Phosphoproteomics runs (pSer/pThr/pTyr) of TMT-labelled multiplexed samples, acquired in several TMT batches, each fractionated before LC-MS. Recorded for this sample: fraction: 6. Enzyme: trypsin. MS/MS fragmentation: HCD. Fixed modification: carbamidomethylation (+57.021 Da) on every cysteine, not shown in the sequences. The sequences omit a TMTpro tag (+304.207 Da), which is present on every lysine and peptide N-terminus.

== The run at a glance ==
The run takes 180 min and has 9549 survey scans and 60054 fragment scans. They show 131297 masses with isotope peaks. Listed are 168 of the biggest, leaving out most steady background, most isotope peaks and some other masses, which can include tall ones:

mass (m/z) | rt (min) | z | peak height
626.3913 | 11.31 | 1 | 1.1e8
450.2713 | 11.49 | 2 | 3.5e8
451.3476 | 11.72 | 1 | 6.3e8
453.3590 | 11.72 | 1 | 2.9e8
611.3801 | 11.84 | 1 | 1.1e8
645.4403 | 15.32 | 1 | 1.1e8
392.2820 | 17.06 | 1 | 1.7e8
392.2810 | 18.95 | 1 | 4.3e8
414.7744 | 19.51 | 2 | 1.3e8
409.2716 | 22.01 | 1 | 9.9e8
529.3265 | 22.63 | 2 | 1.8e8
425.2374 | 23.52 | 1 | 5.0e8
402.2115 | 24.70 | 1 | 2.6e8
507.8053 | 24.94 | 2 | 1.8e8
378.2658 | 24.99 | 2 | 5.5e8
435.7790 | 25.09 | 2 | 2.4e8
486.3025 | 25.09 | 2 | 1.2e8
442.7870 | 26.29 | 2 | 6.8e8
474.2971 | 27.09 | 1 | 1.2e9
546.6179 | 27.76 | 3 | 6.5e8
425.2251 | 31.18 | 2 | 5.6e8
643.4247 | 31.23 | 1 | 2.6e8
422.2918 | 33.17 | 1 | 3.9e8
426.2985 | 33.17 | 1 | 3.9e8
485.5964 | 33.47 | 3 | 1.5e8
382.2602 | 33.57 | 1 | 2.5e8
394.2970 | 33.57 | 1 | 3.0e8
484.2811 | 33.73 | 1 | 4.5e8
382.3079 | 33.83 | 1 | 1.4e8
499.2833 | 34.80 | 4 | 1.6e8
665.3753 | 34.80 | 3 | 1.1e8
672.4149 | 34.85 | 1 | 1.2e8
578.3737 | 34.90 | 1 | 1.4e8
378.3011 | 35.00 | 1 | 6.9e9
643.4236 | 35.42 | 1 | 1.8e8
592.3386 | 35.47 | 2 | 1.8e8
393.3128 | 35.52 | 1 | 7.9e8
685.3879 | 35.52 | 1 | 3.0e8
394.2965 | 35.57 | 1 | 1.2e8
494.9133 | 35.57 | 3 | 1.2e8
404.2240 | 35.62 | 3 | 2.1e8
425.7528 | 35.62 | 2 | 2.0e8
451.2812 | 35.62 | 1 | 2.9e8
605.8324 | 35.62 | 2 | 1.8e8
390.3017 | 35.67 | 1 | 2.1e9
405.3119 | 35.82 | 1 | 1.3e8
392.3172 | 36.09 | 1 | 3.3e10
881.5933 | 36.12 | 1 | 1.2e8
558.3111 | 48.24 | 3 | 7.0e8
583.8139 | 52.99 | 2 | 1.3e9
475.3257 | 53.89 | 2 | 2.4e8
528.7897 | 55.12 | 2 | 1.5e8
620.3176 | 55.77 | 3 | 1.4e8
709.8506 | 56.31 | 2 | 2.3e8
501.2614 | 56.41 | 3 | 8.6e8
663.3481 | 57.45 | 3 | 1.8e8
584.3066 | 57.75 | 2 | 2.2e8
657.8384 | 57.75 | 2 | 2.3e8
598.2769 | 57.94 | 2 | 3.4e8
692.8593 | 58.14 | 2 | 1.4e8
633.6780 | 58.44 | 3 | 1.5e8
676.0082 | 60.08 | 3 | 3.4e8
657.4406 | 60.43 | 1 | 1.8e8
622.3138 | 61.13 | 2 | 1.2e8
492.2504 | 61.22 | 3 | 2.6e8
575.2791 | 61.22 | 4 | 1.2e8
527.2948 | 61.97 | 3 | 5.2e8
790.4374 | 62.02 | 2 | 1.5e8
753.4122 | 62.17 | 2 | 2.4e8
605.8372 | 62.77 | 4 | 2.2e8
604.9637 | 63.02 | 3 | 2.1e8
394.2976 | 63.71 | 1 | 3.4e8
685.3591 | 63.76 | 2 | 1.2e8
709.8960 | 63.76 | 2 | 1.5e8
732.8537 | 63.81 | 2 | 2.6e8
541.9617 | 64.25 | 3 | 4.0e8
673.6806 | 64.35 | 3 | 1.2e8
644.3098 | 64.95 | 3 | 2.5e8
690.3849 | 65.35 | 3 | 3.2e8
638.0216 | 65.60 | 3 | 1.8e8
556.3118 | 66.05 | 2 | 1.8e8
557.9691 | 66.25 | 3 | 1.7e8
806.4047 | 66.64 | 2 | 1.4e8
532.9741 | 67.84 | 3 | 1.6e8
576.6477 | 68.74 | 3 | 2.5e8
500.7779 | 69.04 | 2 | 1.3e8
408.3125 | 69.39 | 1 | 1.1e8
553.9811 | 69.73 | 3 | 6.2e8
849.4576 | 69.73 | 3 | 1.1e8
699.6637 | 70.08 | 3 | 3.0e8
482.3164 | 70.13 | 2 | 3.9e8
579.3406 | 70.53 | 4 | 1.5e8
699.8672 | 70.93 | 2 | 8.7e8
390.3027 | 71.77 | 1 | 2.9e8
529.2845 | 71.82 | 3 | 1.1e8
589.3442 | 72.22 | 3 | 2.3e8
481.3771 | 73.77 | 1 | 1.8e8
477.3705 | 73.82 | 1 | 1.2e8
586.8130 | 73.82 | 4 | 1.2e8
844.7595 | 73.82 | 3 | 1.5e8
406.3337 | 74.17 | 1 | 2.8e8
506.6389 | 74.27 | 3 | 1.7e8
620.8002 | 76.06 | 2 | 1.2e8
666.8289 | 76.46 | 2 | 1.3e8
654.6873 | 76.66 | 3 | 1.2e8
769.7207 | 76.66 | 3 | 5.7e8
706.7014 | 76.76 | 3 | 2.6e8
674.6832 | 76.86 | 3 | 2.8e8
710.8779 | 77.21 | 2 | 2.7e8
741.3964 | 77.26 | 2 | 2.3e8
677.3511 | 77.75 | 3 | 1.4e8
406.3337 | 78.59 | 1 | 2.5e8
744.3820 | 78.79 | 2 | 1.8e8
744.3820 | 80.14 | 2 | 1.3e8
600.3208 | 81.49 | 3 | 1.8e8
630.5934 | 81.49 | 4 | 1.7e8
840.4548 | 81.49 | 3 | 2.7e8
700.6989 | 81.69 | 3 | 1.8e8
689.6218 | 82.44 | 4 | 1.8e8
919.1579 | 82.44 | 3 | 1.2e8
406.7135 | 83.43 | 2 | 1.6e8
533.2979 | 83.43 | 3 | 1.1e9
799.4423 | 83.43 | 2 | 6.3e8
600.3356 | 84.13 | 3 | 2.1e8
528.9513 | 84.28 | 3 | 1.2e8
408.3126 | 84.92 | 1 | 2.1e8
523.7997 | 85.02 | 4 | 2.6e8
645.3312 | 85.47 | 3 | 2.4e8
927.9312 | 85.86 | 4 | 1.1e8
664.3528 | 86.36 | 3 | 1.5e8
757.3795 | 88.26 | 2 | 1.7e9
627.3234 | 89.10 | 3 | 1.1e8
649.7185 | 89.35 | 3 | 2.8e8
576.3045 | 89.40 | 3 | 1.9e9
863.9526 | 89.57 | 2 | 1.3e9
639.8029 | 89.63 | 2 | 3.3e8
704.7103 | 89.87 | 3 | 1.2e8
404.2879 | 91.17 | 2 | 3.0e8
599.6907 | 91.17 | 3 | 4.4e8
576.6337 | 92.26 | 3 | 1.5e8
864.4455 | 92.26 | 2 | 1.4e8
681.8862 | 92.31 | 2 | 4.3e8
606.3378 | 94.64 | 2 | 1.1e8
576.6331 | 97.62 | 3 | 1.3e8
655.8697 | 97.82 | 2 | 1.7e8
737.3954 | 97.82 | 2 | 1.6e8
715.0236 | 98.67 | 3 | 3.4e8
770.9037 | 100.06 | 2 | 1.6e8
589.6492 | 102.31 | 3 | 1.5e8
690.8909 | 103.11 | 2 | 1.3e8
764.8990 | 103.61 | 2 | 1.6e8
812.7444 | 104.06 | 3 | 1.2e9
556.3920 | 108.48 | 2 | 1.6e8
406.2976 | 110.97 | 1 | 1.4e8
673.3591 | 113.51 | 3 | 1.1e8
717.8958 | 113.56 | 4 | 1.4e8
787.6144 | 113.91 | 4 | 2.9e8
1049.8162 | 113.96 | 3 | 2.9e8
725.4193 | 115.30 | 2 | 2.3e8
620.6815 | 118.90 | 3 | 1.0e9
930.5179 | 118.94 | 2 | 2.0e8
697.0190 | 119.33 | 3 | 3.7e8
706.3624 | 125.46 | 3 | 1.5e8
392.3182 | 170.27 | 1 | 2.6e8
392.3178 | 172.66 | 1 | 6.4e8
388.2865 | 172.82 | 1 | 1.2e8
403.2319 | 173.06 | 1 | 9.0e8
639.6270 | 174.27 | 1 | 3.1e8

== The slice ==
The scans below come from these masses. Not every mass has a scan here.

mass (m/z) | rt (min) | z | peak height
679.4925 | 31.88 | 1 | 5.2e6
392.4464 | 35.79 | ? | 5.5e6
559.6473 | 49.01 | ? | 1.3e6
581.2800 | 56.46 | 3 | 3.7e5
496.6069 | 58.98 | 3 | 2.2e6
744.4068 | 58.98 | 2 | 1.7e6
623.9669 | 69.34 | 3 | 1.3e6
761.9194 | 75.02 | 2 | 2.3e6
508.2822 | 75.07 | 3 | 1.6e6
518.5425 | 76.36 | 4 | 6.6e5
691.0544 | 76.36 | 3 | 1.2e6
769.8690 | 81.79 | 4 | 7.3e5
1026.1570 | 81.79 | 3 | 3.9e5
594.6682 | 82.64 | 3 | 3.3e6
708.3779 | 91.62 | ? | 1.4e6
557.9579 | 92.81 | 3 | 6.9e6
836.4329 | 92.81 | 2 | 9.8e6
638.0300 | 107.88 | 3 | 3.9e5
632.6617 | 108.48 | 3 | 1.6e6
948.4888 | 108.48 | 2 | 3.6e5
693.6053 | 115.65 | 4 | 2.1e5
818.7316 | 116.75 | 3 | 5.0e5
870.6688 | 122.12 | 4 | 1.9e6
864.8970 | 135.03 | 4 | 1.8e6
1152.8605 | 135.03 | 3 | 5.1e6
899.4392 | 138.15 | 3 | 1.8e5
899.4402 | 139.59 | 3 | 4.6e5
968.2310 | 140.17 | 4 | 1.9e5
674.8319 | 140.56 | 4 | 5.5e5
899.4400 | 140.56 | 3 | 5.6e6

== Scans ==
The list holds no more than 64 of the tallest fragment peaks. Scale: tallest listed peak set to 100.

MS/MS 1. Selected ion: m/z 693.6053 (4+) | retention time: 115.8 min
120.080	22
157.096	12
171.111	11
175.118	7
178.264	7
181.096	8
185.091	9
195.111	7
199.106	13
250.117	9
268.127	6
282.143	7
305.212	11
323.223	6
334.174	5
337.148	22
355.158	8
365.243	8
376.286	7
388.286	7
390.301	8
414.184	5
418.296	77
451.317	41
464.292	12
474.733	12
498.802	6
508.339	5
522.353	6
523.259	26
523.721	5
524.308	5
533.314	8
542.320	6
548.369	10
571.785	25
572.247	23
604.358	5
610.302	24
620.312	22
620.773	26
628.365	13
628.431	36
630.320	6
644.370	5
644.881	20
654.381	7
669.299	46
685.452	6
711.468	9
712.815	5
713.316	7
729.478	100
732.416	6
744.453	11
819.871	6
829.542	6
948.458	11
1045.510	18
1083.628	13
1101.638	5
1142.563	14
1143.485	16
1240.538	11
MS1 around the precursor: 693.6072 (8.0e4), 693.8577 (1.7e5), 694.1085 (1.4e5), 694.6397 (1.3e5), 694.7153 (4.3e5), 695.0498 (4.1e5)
Assignment: IPITPTSSFVSPPPPTAS(+79.97)PHSNR (0.90); or IPITPTSSFVSPPPPT(+79.97)ASPHSNR (0.05)
The doubt is over which residue is modified.
Marked peaks (first sequence): immonium F = 120.08, internal-SP-CO = 157.10, internal-TP-CO = 171.11, y1 = 175.12, internal-TP-H2O = 181.10, internal-SP = 185.09, internal-PP = 195.11, internal-TP = 199.11, internal-SPP = 282.14, whole tag = 305.21, internal-SFV = 334.17, a1 = 390.30, y11+++ = 414.18, b1 = 418.30, y9-H3PO4++ = 474.73, y10-H3PO4++ = 523.26, y9++ = 523.72, y11-H3PO4++ = 571.79, y10++ = 572.25, y5 = 610.30, y12-H3PO4++ = 620.31, y11++ = 620.77, b3 = 628.43, y12++ = 669.30, b4-H2O = 711.47, y13++ = 712.82, y13++ isotope = 713.32, b4 = 729.48, y9-H3PO4 = 948.46, y10-H3PO4 = 1045.51, b8-H2O = 1083.63, b8 = 1101.64, y11-H3PO4 = 1142.56, y10 = 1143.49, y11 = 1240.54

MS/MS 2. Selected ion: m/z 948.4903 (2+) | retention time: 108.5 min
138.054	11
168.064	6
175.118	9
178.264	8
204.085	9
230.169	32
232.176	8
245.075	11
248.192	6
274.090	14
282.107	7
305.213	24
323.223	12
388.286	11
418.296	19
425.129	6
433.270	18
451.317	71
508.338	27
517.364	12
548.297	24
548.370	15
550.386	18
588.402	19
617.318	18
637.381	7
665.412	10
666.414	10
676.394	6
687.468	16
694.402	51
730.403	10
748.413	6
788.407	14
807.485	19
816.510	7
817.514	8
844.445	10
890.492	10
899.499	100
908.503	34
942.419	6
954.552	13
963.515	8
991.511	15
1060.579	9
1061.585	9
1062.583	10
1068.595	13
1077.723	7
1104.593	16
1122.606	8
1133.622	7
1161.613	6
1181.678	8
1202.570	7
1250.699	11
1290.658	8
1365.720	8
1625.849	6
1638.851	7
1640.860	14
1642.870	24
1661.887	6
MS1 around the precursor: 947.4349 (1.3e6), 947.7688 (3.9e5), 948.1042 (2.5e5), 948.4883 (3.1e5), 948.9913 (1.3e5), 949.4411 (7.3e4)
Assignment: QDS(+79.97)LNFIGEGK (0.99)
Marked peaks: whole tag = 305.21, b1 = 433.27, y1 = 451.32, y2 = 508.34, b2 = 548.30, b3-H3PO4 = 617.32, y3 = 637.38, y4-H2O = 676.39, y4 = 694.40, b4-H3PO4 = 730.40, y5 = 807.49, b5-H3PO4 = 844.45, p-H3PO4++ = 899.50, b5 = 942.42, y6 = 954.55, b6-H3PO4 = 991.51, y7 = 1068.60, b7-H3PO4 = 1104.59, b8-H3PO4 = 1161.61, y8 = 1181.68, b7 = 1202.57, y9-H3PO4 = 1250.70, b9-H3PO4 = 1290.66, y10-H3PO4 = 1365.72

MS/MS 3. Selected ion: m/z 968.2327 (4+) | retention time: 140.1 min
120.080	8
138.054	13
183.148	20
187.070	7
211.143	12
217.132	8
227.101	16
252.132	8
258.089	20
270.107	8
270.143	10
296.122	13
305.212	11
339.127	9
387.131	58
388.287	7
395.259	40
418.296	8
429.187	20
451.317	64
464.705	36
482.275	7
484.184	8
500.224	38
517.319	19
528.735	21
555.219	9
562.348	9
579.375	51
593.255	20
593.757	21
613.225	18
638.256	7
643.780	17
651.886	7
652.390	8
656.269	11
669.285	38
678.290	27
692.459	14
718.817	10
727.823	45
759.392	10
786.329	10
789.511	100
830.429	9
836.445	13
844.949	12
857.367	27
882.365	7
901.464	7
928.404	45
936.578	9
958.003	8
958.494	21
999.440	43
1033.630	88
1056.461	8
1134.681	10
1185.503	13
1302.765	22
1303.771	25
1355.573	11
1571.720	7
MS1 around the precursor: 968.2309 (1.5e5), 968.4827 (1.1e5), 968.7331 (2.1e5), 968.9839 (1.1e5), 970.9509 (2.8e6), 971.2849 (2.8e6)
Assignment: GS(+79.97)QEAAAGETSVVLAAEPEPCEPATPFPIQK (0.95)
Marked peaks: immonium F = 120.08, internal-PI-CO = 183.15, internal-GE = 187.07, internal-PI = 211.14, internal-EP = 227.10, internal-PAT-H2O = 252.13, internal-PC = 258.09, internal-PAT = 270.14, whole tag = 305.21, internal-EPC = 387.13, y4++ = 395.26, y1 = 451.32, internal-PEPC = 484.18, y6++ = 517.32, internal-PCEPA = 555.22, y2-NH3 = 562.35, y2 = 579.38, internal-PEPCE = 613.23, y9++ = 651.89, y9++ isotope = 652.39, internal-PCEPAT = 656.27, y3 = 692.46, b5-H3PO4 = 759.39, b4 = 786.33, y4 = 789.51, b6-H3PO4 = 830.43, y12++ = 844.95, b5 = 857.37, b7-H3PO4 = 901.46, b6 = 928.40, y5 = 936.58, y14++ = 958.00, b8-H3PO4 = 958.49, b7 = 999.44, y6 = 1033.63, b8 = 1056.46, y7 = 1134.68, b9 = 1185.50, y9 = 1302.77, y9 isotope = 1303.77, b11-H2O = 1355.57, b13 = 1571.72

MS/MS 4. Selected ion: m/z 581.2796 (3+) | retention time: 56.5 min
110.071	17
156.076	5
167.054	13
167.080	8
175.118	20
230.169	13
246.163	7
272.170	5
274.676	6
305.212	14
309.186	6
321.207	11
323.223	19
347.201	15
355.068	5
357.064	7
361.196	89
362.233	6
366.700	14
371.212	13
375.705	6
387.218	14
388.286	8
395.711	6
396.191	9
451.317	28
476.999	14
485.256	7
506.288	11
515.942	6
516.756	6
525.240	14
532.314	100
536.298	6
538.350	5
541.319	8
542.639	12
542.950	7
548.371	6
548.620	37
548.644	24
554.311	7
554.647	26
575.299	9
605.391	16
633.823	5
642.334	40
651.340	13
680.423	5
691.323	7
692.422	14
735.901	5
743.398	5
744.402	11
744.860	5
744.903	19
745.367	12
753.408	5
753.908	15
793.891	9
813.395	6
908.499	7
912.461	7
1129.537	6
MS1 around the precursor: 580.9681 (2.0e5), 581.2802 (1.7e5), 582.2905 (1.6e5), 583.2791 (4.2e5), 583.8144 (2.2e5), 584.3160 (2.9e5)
Assignment: SRS(+79.97)DVTHVDWR (0.75); or S(+79.97)RSDVTHVDWR (0.20)
The doubt is over which residue is modified.
Marked peaks (first sequence): immonium H = 110.07, y1 = 175.12, b2++ = 274.68, whole tag = 305.21, b3-H3PO4++ = 309.19, y2 = 361.20, b4-H3PO4++ = 366.70, p-H3PO4+++ = 548.62, b9-H3PO4++ = 642.33, b9++ = 691.32, y6 = 813.40, y7 = 912.46

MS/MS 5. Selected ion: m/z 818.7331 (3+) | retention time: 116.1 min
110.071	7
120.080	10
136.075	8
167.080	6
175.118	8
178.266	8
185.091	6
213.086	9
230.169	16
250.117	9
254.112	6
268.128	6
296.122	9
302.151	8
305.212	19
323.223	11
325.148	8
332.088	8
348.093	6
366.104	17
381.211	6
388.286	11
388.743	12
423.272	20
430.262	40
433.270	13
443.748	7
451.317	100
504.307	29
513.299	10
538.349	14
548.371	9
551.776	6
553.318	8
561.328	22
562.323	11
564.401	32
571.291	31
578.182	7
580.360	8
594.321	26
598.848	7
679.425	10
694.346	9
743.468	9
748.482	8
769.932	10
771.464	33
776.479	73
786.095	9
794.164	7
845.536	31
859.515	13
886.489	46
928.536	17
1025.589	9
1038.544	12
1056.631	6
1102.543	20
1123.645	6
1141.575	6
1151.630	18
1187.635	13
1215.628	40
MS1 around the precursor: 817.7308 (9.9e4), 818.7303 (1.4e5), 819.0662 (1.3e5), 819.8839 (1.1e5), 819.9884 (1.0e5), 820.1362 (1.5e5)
Assignment: GAAGPLDM(+15.99)S(+79.97)LPST(+79.97)PDIK (0.95); or GAAGPLDM(+15.99)S(+79.97)LPS(+79.97)TPDIK (0.05)
The doubt is over which residue is modified.
Marked peaks (first sequence): internal-PS-H2O = 167.08, internal-PS = 185.09, internal-PD = 213.09, whole tag = 305.21, internal-PST(+79.97)-H2O = 348.09, internal-PST(+79.97) = 366.10, y4++ = 388.74, y5-H3PO4++ = 430.26, b2 = 433.27, y1 = 451.32, b3 = 504.31, b4 = 561.33, y2 = 564.40, y7++ = 571.29, internal-PST(+79.97)PD = 578.18, y3 = 679.43, a6 = 743.47, b6 = 771.46, y4 = 776.48, y5-H3PO4 = 859.52, b7 = 886.49, b9-H3PO4 = 1102.54, y7 = 1141.58, b10-H3PO4 = 1215.63

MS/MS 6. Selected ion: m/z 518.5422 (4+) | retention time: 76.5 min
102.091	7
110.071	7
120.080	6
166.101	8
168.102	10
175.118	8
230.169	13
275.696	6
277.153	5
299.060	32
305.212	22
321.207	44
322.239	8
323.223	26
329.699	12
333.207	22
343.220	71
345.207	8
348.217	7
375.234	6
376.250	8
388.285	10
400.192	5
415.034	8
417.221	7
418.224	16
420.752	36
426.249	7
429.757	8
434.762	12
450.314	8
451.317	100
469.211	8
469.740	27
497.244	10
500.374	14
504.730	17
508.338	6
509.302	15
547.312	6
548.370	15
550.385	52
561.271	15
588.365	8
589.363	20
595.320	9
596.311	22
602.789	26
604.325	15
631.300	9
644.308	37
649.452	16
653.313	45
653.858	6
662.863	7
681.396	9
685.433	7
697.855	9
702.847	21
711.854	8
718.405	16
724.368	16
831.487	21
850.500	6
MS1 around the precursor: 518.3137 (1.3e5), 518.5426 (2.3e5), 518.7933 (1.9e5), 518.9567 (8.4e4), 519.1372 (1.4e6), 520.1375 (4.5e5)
Assignment: HRS(+79.97)GDALTTVVVK (0.90)
Marked peaks: immonium H = 110.07, y2++ = 275.70, whole tag = 305.21, y1 = 451.32, b5++ = 469.21, b6++ = 504.73, y2 = 550.39, b7++ = 561.27, b8-H2O++ = 602.79, y3 = 649.45, b9-H2O++ = 653.31, b10-H3PO4++ = 662.86, b10-H2O++ = 702.85, b10++ = 711.85

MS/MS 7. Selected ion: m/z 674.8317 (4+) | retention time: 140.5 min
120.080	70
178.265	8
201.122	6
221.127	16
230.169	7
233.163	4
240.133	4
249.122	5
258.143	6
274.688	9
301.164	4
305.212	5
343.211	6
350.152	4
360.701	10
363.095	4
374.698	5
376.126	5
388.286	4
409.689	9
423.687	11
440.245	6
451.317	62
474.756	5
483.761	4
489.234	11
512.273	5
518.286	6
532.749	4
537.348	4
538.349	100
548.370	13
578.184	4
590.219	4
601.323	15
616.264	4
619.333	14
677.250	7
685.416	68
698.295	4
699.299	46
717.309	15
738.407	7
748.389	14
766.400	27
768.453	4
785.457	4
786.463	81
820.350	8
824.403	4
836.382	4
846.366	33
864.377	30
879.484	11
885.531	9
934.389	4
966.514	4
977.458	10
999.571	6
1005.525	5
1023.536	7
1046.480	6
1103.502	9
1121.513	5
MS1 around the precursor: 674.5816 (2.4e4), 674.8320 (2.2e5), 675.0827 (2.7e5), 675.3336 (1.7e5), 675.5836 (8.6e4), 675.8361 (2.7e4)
Assignment: SS(+79.97)GTFLSGLSDCTNVTFSK (0.80); or S(+79.97)SGTFLSGLSDCTNVTFSK (0.15)
The doubt is over which residue is modified.
Marked peaks (first sequence): immonium F = 120.08, internal-LS = 201.12, internal-TF-CO = 221.13, internal-LSG-H2O = 240.13, internal-TF = 249.12, internal-LSG = 258.14, whole tag = 305.21, y3++ = 343.21, internal-SDC = 363.10, internal-CTN = 376.13, y1 = 451.32, b3-H3PO4 = 518.29, y2 = 538.35, b3 = 616.26, b4-H3PO4 = 619.33, y3 = 685.42, b4-H2O = 699.30, b4 = 717.31, b5-H3PO4 = 766.40, y4-H2O = 768.45, y4 = 786.46, a5 = 836.38, b5-H2O = 846.37, b5 = 864.38, b6-H3PO4 = 879.48, y5 = 885.53, b7-H3PO4 = 966.51, b6 = 977.46, y6 = 999.57, b8-H3PO4 = 1023.54, b7-H2O = 1046.48, b8-H2O = 1103.50, b8 = 1121.51

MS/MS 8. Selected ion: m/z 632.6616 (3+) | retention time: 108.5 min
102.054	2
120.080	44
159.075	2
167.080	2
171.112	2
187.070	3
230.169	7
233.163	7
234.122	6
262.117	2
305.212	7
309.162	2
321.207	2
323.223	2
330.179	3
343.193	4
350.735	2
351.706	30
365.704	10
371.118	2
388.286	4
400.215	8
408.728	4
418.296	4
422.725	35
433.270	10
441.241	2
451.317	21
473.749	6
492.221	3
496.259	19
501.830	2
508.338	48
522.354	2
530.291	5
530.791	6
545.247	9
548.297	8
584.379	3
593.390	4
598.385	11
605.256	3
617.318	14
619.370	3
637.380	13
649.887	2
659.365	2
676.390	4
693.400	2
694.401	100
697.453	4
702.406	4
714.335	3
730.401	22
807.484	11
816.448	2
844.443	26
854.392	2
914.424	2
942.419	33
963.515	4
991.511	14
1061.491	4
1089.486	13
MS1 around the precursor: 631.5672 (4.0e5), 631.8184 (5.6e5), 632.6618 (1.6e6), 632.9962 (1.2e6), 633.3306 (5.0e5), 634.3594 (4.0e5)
Same neutral mass as scan 2, at another charge and at about the same time. Recurring here: that scan's b1, b2, b5, y1, y2, y3, y4 and y5.
Assignment: QDS(+79.97)LNFIGEGK (0.99)
Marked peaks: immonium E = 102.05, immonium F = 120.08, internal-GE-CO = 159.08, internal-IG = 171.11, internal-GE = 187.07, internal-NF-CO = 234.12, internal-NF = 262.12, whole tag = 305.21, b1 = 433.27, y1 = 451.32, y2 = 508.34, b2-H2O = 530.29, b2 = 548.30, b3-H3PO4 = 617.32, y3-H2O = 619.37, y3 = 637.38, y4-H2O = 676.39, y4 = 694.40, b4-H3PO4 = 730.40, y5 = 807.48, b5-H3PO4 = 844.44, a5 = 914.42, b5 = 942.42, b6-H3PO4 = 991.51, a6 = 1061.49, b6 = 1089.49

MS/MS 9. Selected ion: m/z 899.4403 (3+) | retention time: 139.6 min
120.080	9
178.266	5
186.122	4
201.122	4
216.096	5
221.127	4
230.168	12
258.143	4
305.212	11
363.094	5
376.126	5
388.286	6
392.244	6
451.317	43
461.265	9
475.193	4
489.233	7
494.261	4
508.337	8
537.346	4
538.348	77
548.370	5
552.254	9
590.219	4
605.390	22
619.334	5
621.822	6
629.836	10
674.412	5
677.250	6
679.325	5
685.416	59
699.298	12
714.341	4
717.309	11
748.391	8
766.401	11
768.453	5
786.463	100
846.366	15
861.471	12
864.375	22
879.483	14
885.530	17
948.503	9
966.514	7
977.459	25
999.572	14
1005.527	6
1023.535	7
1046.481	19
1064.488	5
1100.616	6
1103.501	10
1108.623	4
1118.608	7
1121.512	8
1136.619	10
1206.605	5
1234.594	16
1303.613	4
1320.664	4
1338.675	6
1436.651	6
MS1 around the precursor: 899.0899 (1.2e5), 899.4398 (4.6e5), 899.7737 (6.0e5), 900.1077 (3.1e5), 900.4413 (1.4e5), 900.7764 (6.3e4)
Assignment: SS(+79.97)GTFLSGLSDCTNVTFSK (0.95)
Marked peaks: immonium F = 120.08, internal-LS = 201.12, internal-TN = 216.10, internal-LSG = 258.14, whole tag = 305.21, internal-SDC = 363.09, internal-CTN = 376.13, b1 = 392.24, y1 = 451.32, b2-H3PO4 = 461.27, internal-CTNV = 475.19, y2 = 538.35, b4-H3PO4 = 619.33, y8-H2O++ = 621.82, y3 = 685.42, b4-H2O = 699.30, b4 = 717.31, b5-H3PO4 = 766.40, y4-H2O = 768.45, y4 = 786.46, b5-H2O = 846.37, b5 = 864.38, b6-H3PO4 = 879.48, y5 = 885.53, b7-H3PO4 = 966.51, b6 = 977.46, y6 = 999.57, b8-H3PO4 = 1023.54, b7-H2O = 1046.48, b7 = 1064.49, y7 = 1100.62, b8-H2O = 1103.50, b8 = 1121.51, b9-H3PO4 = 1136.62, a9 = 1206.61, b9 = 1234.59, b10-H2O = 1303.61, b11-H3PO4 = 1338.68, b11 = 1436.65

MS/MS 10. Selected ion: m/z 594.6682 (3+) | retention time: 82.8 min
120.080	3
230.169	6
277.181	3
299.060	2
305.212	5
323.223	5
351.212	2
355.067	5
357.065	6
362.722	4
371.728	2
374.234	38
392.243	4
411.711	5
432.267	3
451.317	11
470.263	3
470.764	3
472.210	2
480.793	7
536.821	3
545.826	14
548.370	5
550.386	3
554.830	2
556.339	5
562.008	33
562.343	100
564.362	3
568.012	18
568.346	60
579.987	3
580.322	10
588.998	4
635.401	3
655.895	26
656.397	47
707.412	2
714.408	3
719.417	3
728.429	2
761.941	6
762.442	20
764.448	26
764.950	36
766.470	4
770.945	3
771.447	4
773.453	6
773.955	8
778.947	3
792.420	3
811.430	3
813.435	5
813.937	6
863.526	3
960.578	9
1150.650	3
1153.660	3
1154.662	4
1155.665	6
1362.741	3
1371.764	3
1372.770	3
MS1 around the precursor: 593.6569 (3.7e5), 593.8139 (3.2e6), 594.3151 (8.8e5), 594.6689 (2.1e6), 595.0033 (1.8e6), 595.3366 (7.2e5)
Assignment: S(+79.97)PPRPPPAFK (0.80)
Marked peaks: immonium F = 120.08, whole tag = 305.21, internal-PPR = 351.21, b4-H3PO4++ = 362.72, b4++ = 411.71, y5++ = 432.27, y1 = 451.32, b1 = 472.21, y6++ = 480.79, p-H3PO4+++ = 562.01, y9++ = 655.90, y4 = 766.47, y5 = 863.53, y6 = 960.58

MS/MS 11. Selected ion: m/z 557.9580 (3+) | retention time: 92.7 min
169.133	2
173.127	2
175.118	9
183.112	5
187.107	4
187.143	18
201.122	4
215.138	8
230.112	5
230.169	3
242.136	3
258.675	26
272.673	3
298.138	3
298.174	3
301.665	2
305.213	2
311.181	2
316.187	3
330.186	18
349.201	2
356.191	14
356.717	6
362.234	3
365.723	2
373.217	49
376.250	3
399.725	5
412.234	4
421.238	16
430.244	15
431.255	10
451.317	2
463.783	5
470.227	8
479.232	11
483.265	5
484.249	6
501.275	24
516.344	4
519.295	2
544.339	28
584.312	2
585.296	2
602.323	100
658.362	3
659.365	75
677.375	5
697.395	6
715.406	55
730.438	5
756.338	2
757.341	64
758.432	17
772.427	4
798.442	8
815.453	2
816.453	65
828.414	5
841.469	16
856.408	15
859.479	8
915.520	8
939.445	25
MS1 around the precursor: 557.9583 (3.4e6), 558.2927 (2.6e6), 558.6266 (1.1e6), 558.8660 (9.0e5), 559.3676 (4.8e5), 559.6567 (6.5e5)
Assignment: GS(+79.97)LDVTLTQPTR (0.99)
Marked peaks: internal-VT-CO = 173.13, y1 = 175.12, internal-VT-H2O = 183.11, internal-TL-CO = 187.14, internal-VT = 201.12, internal-TL = 215.14, internal-TQ = 230.11, y4-H2O++ = 242.14, internal-TLT-H2O = 298.17, y5++ = 301.67, whole tag = 305.21, internal-TLT = 316.19, y6-H2O++ = 349.20, y3-NH3 = 356.19, b1 = 362.23, y3 = 373.22, y7-H2O++ = 399.73, b2-H3PO4 = 431.26, y4-H2O = 483.27, y4-NH3 = 484.25, y4 = 501.28, b3-H3PO4 = 544.34, y5-H2O = 584.31, y5-NH3 = 585.30, y5 = 602.32, b4-H3PO4 = 659.37, y6-H2O = 697.40, y6 = 715.41, b4 = 757.34, b5-H3PO4 = 758.43, y7-H2O = 798.44, y7 = 816.45, a5 = 828.41, b5 = 856.41, b6-H3PO4 = 859.48, y8 = 915.52, b6-H2O = 939.45

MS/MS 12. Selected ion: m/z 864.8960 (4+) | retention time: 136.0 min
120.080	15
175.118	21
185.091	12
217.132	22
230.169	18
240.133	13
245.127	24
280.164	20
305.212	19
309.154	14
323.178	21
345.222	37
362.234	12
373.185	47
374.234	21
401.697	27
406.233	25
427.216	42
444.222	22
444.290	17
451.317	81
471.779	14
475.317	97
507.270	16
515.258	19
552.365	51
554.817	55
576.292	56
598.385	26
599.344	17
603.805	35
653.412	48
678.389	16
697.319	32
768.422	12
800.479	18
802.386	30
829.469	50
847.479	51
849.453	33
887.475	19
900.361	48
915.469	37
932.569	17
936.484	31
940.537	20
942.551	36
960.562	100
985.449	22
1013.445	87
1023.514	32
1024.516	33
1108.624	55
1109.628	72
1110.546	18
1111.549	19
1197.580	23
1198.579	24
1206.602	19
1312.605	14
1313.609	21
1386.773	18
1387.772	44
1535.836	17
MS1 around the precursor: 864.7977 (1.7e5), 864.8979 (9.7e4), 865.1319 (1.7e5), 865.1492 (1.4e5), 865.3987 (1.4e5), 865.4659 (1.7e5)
Assignment: SDS(+79.97)PEIPFQAATGSSDGLDSSSSGNSFVGLR (0.90)
Marked peaks: immonium F = 120.08, y1 = 175.12, whole tag = 305.21, y3 = 345.22, internal-PFQ = 373.19, internal-PFQA = 444.22, y4 = 444.29, b2 = 507.27, internal-PFQAA = 515.26, b3-H3PO4 = 576.29, y6 = 678.39, b5-H3PO4 = 802.39, y8 = 849.45, b5 = 900.36, b6-H3PO4 = 915.47, y9 = 936.48, a6 = 985.45, b6 = 1013.45, y10 = 1023.51, y10 isotope = 1024.52, y11 = 1110.55, y11 isotope = 1111.55, y12 = 1197.58, y12 isotope = 1198.58, y13 = 1312.61, y13 isotope = 1313.61

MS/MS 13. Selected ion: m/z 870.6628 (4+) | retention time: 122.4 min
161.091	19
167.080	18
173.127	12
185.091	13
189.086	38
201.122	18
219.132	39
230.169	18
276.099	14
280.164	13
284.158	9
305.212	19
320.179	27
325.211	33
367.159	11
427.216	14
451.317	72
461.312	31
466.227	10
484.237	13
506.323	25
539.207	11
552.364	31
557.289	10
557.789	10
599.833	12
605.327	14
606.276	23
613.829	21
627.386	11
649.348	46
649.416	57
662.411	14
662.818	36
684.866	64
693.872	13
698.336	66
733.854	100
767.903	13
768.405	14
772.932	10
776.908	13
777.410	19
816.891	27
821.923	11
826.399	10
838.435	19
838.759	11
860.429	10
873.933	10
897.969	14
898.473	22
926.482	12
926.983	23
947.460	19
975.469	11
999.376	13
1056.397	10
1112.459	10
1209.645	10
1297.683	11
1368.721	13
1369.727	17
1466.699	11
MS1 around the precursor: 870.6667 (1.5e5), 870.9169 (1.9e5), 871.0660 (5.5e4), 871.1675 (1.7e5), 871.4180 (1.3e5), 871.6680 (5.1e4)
Assignment: RPS(+79.97)HEGYLAAPSLEGPGPDGDGQM(+15.99)QLVTSL (0.85)
Marked peaks: internal-TS-CO = 161.09, internal-PS-H2O = 167.08, internal-PS = 185.09, internal-TS = 189.09, y2-H2O = 201.12, y2 = 219.13, internal-QM(+15.99) = 276.10, whole tag = 305.21, y3 = 320.18, internal-PGPD = 367.16, internal-PSLE = 427.22, b1 = 461.31, internal-PSLEG = 484.24, internal-PGPDGD = 539.21, b7-H3PO4++ = 557.29, b7-H3PO4++ isotope = 557.79, b7++ = 606.28, b8-H3PO4++ = 613.83, b3-H3PO4 = 627.39, b9-H3PO4++ = 649.35, b8++ = 662.82, b10-H3PO4++ = 684.87, b9++ = 698.34, b10++ = 733.85, b12-H3PO4++ = 776.91, b12-H3PO4++ isotope = 777.41, b12-H2O++ = 816.89, b14-H3PO4++ = 897.97, b14-H3PO4++ isotope = 898.47, b15-H3PO4++ = 926.48, b15-H3PO4++ isotope = 926.98, b15++ = 975.47, b9-H3PO4 = 1297.68, b10-H3PO4 = 1368.72, b10-H3PO4 isotope = 1369.73, b10 = 1466.70

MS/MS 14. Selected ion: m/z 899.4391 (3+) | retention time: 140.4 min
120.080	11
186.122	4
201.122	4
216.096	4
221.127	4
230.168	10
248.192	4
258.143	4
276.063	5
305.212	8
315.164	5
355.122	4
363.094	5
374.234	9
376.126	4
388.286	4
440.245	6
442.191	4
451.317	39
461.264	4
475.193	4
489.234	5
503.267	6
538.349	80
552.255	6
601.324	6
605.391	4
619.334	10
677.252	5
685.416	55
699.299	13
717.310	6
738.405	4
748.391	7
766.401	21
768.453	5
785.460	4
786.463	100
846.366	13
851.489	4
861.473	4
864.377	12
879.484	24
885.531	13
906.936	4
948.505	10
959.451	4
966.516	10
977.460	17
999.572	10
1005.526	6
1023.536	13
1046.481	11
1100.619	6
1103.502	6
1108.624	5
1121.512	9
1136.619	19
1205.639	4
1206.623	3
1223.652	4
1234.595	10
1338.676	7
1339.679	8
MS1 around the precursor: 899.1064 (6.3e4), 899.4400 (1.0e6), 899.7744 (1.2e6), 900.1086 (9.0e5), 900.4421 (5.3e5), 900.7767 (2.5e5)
Same precursor as scan 9. A modification may sit on another residue here, which would move the fragments between the two sites. Recurring here: that scan's b9, y1, y2, y3, y4, y5, y6 and y7.
Assignment: S(+79.97)SGTFLSGLSDCTNVTFSK (0.75); or SS(+79.97)GTFLSGLSDCTNVTFSK (0.20)
The doubt is over which residue is modified.
Marked peaks (first sequence): immonium F = 120.08, internal-LS = 201.12, internal-TN = 216.10, internal-LSG = 258.14, internal-DC = 276.06, whole tag = 305.21, internal-TNV = 315.16, internal-SDC = 363.09, internal-CTN = 376.13, y1 = 451.32, b2-H3PO4 = 461.26, internal-CTNV = 475.19, y2 = 538.35, b4-H3PO4 = 619.33, y3 = 685.42, b4-H2O = 699.30, b4 = 717.31, b5-H3PO4 = 766.40, y4-H2O = 768.45, y4 = 786.46, b5-H2O = 846.37, b5 = 864.38, b6-H3PO4 = 879.48, y5 = 885.53, b6-H2O = 959.45, b7-H3PO4 = 966.52, b6 = 977.46, y6 = 999.57, b8-H3PO4 = 1023.54, b7-H2O = 1046.48, y7 = 1100.62, b8-H2O = 1103.50, b8 = 1121.51, b9-H3PO4 = 1136.62, b10-H3PO4 = 1223.65, b9 = 1234.60, b11-H3PO4 = 1338.68, b11-H3PO4 isotope = 1339.68

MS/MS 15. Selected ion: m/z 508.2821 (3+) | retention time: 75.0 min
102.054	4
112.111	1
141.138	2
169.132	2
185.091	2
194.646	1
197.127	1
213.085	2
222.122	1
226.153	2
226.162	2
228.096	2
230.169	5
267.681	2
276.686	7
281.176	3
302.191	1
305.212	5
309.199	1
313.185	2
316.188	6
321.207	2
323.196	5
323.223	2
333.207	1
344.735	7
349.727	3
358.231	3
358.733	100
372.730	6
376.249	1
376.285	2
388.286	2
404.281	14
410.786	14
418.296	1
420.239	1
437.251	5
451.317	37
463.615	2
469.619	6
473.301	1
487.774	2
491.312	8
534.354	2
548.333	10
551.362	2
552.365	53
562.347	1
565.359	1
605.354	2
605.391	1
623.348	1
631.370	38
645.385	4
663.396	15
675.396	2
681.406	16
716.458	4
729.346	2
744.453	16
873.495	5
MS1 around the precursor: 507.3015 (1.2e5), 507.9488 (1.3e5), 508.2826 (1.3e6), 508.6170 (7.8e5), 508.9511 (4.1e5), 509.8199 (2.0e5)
Assignment: VSGT(+79.97)LETK (0.99)
Marked peaks: immonium E = 102.05, y1++ = 226.16, y2-H2O++ = 267.68, y2++ = 276.69, whole tag = 305.21, a1 = 376.29, b1 = 404.28, y1 = 451.32, b2-H2O = 473.30, b2 = 491.31, y2-H2O = 534.35, b3 = 548.33, y2 = 552.37, b4-H3PO4 = 631.37, y3-H2O = 663.40, y3 = 681.41, b4 = 729.35, b5-H3PO4 = 744.45, b6-H3PO4 = 873.50

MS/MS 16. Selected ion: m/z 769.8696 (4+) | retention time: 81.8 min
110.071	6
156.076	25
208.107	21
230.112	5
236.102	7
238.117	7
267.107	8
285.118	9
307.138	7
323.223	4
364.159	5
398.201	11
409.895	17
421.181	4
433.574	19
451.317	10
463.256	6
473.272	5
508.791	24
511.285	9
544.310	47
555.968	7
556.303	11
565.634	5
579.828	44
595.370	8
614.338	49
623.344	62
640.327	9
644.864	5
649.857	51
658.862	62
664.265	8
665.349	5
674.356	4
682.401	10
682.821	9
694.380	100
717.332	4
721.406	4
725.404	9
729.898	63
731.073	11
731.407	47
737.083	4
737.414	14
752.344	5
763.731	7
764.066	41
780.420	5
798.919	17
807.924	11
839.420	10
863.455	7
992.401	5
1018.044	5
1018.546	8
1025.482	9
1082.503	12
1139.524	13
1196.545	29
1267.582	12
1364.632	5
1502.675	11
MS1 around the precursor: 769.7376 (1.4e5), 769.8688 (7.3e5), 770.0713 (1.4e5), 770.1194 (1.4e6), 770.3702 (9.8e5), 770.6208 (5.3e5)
Assignment: RPAASSAAAASAAASS(+79.97)PAGGGGEAQELLEH (0.90); or RPAASSAAAASAAAS(+79.97)SPAGGGGEAQELLEH (0.05)
The doubt is over which residue is modified.
Marked peaks (first sequence): immonium H = 110.07, y1 = 156.08, internal-AAS = 230.11, y2-H2O = 267.11, y2 = 285.12, y3 = 398.20, b7++ = 473.27, b8++ = 508.79, y4 = 511.29, b9++ = 544.31, b10++ = 579.83, b11-H2O++ = 614.34, b11++ = 623.34, y5 = 640.33, b12-H2O++ = 649.86, b12++ = 658.86, y14++ = 682.82, b13++ = 694.38, y15-H3PO4++ = 717.33, b14++ = 729.90, b16-H3PO4++ = 807.92, y7 = 839.42, y9 = 1025.48, y10 = 1082.50, y11 = 1139.52, y12 = 1196.55, y13 = 1267.58, y14 = 1364.63

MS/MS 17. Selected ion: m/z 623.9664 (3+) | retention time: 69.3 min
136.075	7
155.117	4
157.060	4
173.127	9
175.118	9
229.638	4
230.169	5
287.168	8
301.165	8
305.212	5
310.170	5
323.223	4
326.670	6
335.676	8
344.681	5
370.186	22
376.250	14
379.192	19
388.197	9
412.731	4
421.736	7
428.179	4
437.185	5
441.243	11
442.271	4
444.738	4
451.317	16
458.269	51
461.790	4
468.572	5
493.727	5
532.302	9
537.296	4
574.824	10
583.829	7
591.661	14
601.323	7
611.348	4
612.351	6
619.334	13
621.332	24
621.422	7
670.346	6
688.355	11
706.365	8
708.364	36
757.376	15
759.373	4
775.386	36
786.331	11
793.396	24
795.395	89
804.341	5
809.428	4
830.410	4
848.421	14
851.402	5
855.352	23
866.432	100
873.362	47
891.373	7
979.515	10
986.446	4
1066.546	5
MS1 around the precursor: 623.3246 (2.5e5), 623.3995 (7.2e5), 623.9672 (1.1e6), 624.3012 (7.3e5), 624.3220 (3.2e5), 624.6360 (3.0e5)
Assignment: ASS(+79.97)SSSIASSYPVSR (0.60); or AS(+79.97)SSSSIASSYPVSR (0.35)
The doubt is over which residue is modified.
Marked peaks (first sequence): immonium Y = 136.08, y1 = 175.12, y4++ = 229.64, whole tag = 305.21, b1 = 376.25, y4-NH3 = 441.24, y4 = 458.27, b3-H3PO4 = 532.30, b4-H3PO4 = 619.33, y5 = 621.33, b5-H3PO4 = 706.37, y6 = 708.36, b5-H2O = 786.33, b6-H3PO4 = 793.40, y7 = 795.40, b5 = 804.34, y8-H2O = 848.42, y8 = 866.43, b6-H2O = 873.36, b6 = 891.37, y9 = 979.52, b7-H2O = 986.45, y10 = 1066.55

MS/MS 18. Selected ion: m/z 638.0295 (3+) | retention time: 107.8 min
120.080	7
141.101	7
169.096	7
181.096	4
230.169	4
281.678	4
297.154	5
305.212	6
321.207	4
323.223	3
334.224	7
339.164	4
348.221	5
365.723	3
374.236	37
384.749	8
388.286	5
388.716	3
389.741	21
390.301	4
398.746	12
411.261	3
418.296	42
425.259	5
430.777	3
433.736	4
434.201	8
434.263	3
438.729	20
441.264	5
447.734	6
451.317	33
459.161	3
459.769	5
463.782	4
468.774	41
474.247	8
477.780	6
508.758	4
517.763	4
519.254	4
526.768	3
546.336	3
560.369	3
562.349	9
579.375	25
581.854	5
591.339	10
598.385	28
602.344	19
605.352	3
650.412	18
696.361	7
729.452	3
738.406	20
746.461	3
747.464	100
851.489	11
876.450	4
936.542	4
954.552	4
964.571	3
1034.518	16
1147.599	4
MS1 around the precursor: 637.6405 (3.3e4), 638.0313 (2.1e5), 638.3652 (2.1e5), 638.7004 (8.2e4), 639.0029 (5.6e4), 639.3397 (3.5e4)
Assignment: LPT(+79.97)PTASLPAQK (0.99)
Marked peaks: internal-PA-CO = 141.10, internal-PA = 169.10, y2-NH3++ = 281.68, internal-PAQ = 297.15, whole tag = 305.21, y4-NH3++ = 365.72, y4++ = 374.24, a1 = 390.30, b1 = 418.30, y5++ = 430.78, y1 = 451.32, y2-NH3 = 562.35, y2 = 579.38, b3-H3PO4 = 598.39, y3 = 650.41, b3 = 696.36, y4-H2O = 729.45, y4 = 747.46, b5-H2O = 876.45, b7-H3PO4 = 954.55, b7-H2O = 1034.52, b8-H2O = 1147.60

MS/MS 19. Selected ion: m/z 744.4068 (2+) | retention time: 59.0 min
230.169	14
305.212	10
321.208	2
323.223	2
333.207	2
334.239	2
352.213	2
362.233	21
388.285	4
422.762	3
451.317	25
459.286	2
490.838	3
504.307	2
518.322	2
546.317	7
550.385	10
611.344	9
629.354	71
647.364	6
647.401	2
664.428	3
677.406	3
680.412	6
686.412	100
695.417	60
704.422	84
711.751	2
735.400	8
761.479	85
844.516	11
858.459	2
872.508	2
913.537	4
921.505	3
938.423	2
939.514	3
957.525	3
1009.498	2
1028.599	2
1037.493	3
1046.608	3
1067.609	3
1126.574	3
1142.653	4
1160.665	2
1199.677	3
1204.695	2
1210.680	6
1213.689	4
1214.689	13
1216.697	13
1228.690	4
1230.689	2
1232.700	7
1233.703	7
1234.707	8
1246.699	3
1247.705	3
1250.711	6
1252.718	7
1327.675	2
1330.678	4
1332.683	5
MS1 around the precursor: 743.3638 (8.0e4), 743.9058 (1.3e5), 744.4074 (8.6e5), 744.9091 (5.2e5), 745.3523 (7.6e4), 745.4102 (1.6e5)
Assignment: GPST(+79.97)PNVK (0.99)
Marked peaks: whole tag = 305.21, a1 = 334.24, b1 = 362.23, y5-H3PO4++ = 422.76, y1 = 451.32, b2 = 459.29, a3 = 518.32, b3 = 546.32, y2 = 550.39, b4-H3PO4 = 629.35, y3-NH3 = 647.40, y3 = 664.43, p-H3PO4++ = 695.42, p-H2O++ = 735.40, y4 = 761.48, y5-H3PO4 = 844.52, b6 = 938.42, b7-H3PO4 = 939.51, a7 = 1009.50, y7-H3PO4 = 1028.60, b7 = 1037.49, y7 = 1126.57

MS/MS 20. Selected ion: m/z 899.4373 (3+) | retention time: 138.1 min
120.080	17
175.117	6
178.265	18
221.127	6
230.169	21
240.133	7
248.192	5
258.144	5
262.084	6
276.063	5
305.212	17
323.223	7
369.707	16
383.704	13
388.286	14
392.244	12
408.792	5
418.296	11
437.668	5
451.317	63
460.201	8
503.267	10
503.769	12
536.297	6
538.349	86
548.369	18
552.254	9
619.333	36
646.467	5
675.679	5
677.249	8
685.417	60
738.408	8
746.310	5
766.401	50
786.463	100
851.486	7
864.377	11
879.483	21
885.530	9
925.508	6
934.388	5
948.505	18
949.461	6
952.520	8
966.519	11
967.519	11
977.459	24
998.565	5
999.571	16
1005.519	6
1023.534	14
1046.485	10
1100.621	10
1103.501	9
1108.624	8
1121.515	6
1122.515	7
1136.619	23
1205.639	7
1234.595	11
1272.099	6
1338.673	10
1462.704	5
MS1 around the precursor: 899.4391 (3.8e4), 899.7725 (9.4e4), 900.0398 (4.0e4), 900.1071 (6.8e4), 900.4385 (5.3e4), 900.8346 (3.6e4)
Same precursor as scan 9. A modification may sit on another residue here, which would move the fragments between the two sites. Recurring here: that scan's b9, y1, y2, y3, y4, y5, y6 and y7.
Assignment: SSGT(+79.97)FLSGLSDCTNVTFSK (0.95)
Marked peaks: immonium F = 120.08, internal-LSG-H2O = 240.13, internal-LSG = 258.14, internal-CT = 262.08, internal-DC = 276.06, whole tag = 305.21, b1 = 392.24, y1 = 451.32, b3 = 536.30, y2 = 538.35, b4-H3PO4 = 619.33, y3 = 685.42, b5-H3PO4 = 766.40, y4 = 786.46, b5 = 864.38, b6-H3PO4 = 879.48, y5 = 885.53, a6 = 949.46, b7-H3PO4 = 966.52, b7-H3PO4 isotope = 967.52, b6 = 977.46, y6 = 999.57, b8-H3PO4 = 1023.53, b7-H2O = 1046.49, y7 = 1100.62, b8-H2O = 1103.50, b8 = 1121.52, b8 isotope = 1122.52, b9-H3PO4 = 1136.62, b9 = 1234.60, b11-H3PO4 = 1338.67, y10 = 1462.70

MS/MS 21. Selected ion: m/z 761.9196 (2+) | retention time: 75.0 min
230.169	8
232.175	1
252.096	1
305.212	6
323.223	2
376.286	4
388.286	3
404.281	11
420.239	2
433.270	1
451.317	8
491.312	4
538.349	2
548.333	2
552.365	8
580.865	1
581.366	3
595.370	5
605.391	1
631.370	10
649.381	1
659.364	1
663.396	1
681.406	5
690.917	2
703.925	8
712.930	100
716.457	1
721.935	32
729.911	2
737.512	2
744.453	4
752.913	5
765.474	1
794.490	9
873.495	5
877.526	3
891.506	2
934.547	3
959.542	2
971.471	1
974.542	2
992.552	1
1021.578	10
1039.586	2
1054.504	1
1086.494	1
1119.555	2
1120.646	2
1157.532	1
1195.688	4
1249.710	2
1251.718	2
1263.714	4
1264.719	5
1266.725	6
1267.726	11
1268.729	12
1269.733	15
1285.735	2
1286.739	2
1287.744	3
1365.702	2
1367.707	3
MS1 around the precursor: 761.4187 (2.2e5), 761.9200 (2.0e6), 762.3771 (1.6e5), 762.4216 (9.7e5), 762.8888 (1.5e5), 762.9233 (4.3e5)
The same neutral mass as scan 15, in a different charge state and at about the same time. Shared peaks include that scan's b1, b2, b3, y1, y2 and y3.
Assignment: VSGT(+79.97)LETK (0.99)
Marked peaks: whole tag = 305.21, a1 = 376.29, b1 = 404.28, y1 = 451.32, b2 = 491.31, b3 = 548.33, y2 = 552.37, b4-H3PO4 = 631.37, y3-H2O = 663.40, y3 = 681.41, p-H3PO4++ = 712.93, b5-H3PO4 = 744.45, p-H2O++ = 752.91, y4 = 794.49, b6-H3PO4 = 873.50, y5-H3PO4 = 877.53, y6-H3PO4 = 934.55, b6 = 971.47, b7-H3PO4 = 974.54, y7-H3PO4 = 1021.58, b7-H2O = 1054.50, y7 = 1119.56

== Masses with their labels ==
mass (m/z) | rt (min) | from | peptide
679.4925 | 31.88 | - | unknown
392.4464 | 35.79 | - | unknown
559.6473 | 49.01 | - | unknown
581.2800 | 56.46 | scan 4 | SRS(+79.97)DVTHVDWR (site uncertain)
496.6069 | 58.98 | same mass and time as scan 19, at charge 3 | GPST(+79.97)PNVK
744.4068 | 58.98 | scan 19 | GPST(+79.97)PNVK
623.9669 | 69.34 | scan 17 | ASS(+79.97)SSSIASSYPVSR (site uncertain)
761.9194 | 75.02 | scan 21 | VSGT(+79.97)LETK
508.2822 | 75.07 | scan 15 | VSGT(+79.97)LETK
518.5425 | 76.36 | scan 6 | HRS(+79.97)GDALTTVVVK
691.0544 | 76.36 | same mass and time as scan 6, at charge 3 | HRS(+79.97)GDALTTVVVK
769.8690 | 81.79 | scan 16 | RPAASSAAAASAAASS(+79.97)PAGGGGEAQELLEH (site uncertain)
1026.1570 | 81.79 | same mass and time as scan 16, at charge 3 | RPAASSAAAASAAASS(+79.97)PAGGGGEAQELLEH (site uncertain)
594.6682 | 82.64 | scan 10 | S(+79.97)PPRPPPAFK (uncertain)
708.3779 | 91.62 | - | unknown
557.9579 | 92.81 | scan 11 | GS(+79.97)LDVTLTQPTR
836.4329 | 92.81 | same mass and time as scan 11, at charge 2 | GS(+79.97)LDVTLTQPTR
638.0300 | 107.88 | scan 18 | LPT(+79.97)PTASLPAQK
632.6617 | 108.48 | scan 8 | QDS(+79.97)LNFIGEGK
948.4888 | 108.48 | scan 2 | QDS(+79.97)LNFIGEGK
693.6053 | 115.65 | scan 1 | IPITPTSSFVSPPPPTAS(+79.97)PHSNR (site uncertain)
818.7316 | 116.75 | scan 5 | GAAGPLDM(+15.99)S(+79.97)LPST(+79.97)PDIK (site uncertain)
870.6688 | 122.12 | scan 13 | RPS(+79.97)HEGYLAAPSLEGPGPDGDGQM(+15.99)QLVTSL
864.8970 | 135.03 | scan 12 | SDS(+79.97)PEIPFQAATGSSDGLDSSSSGNSFVGLR
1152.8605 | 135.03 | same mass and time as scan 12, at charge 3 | SDS(+79.97)PEIPFQAATGSSDGLDSSSSGNSFVGLR
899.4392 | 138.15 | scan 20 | SSGT(+79.97)FLSGLSDCTNVTFSK
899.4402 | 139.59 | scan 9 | SS(+79.97)GTFLSGLSDCTNVTFSK
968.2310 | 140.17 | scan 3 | GS(+79.97)QEAAAGETSVVLAAEPEPCEPATPFPIQK
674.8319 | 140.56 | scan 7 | SS(+79.97)GTFLSGLSDCTNVTFSK (site uncertain)
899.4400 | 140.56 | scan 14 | S(+79.97)SGTFLSGLSDCTNVTFSK (site uncertain)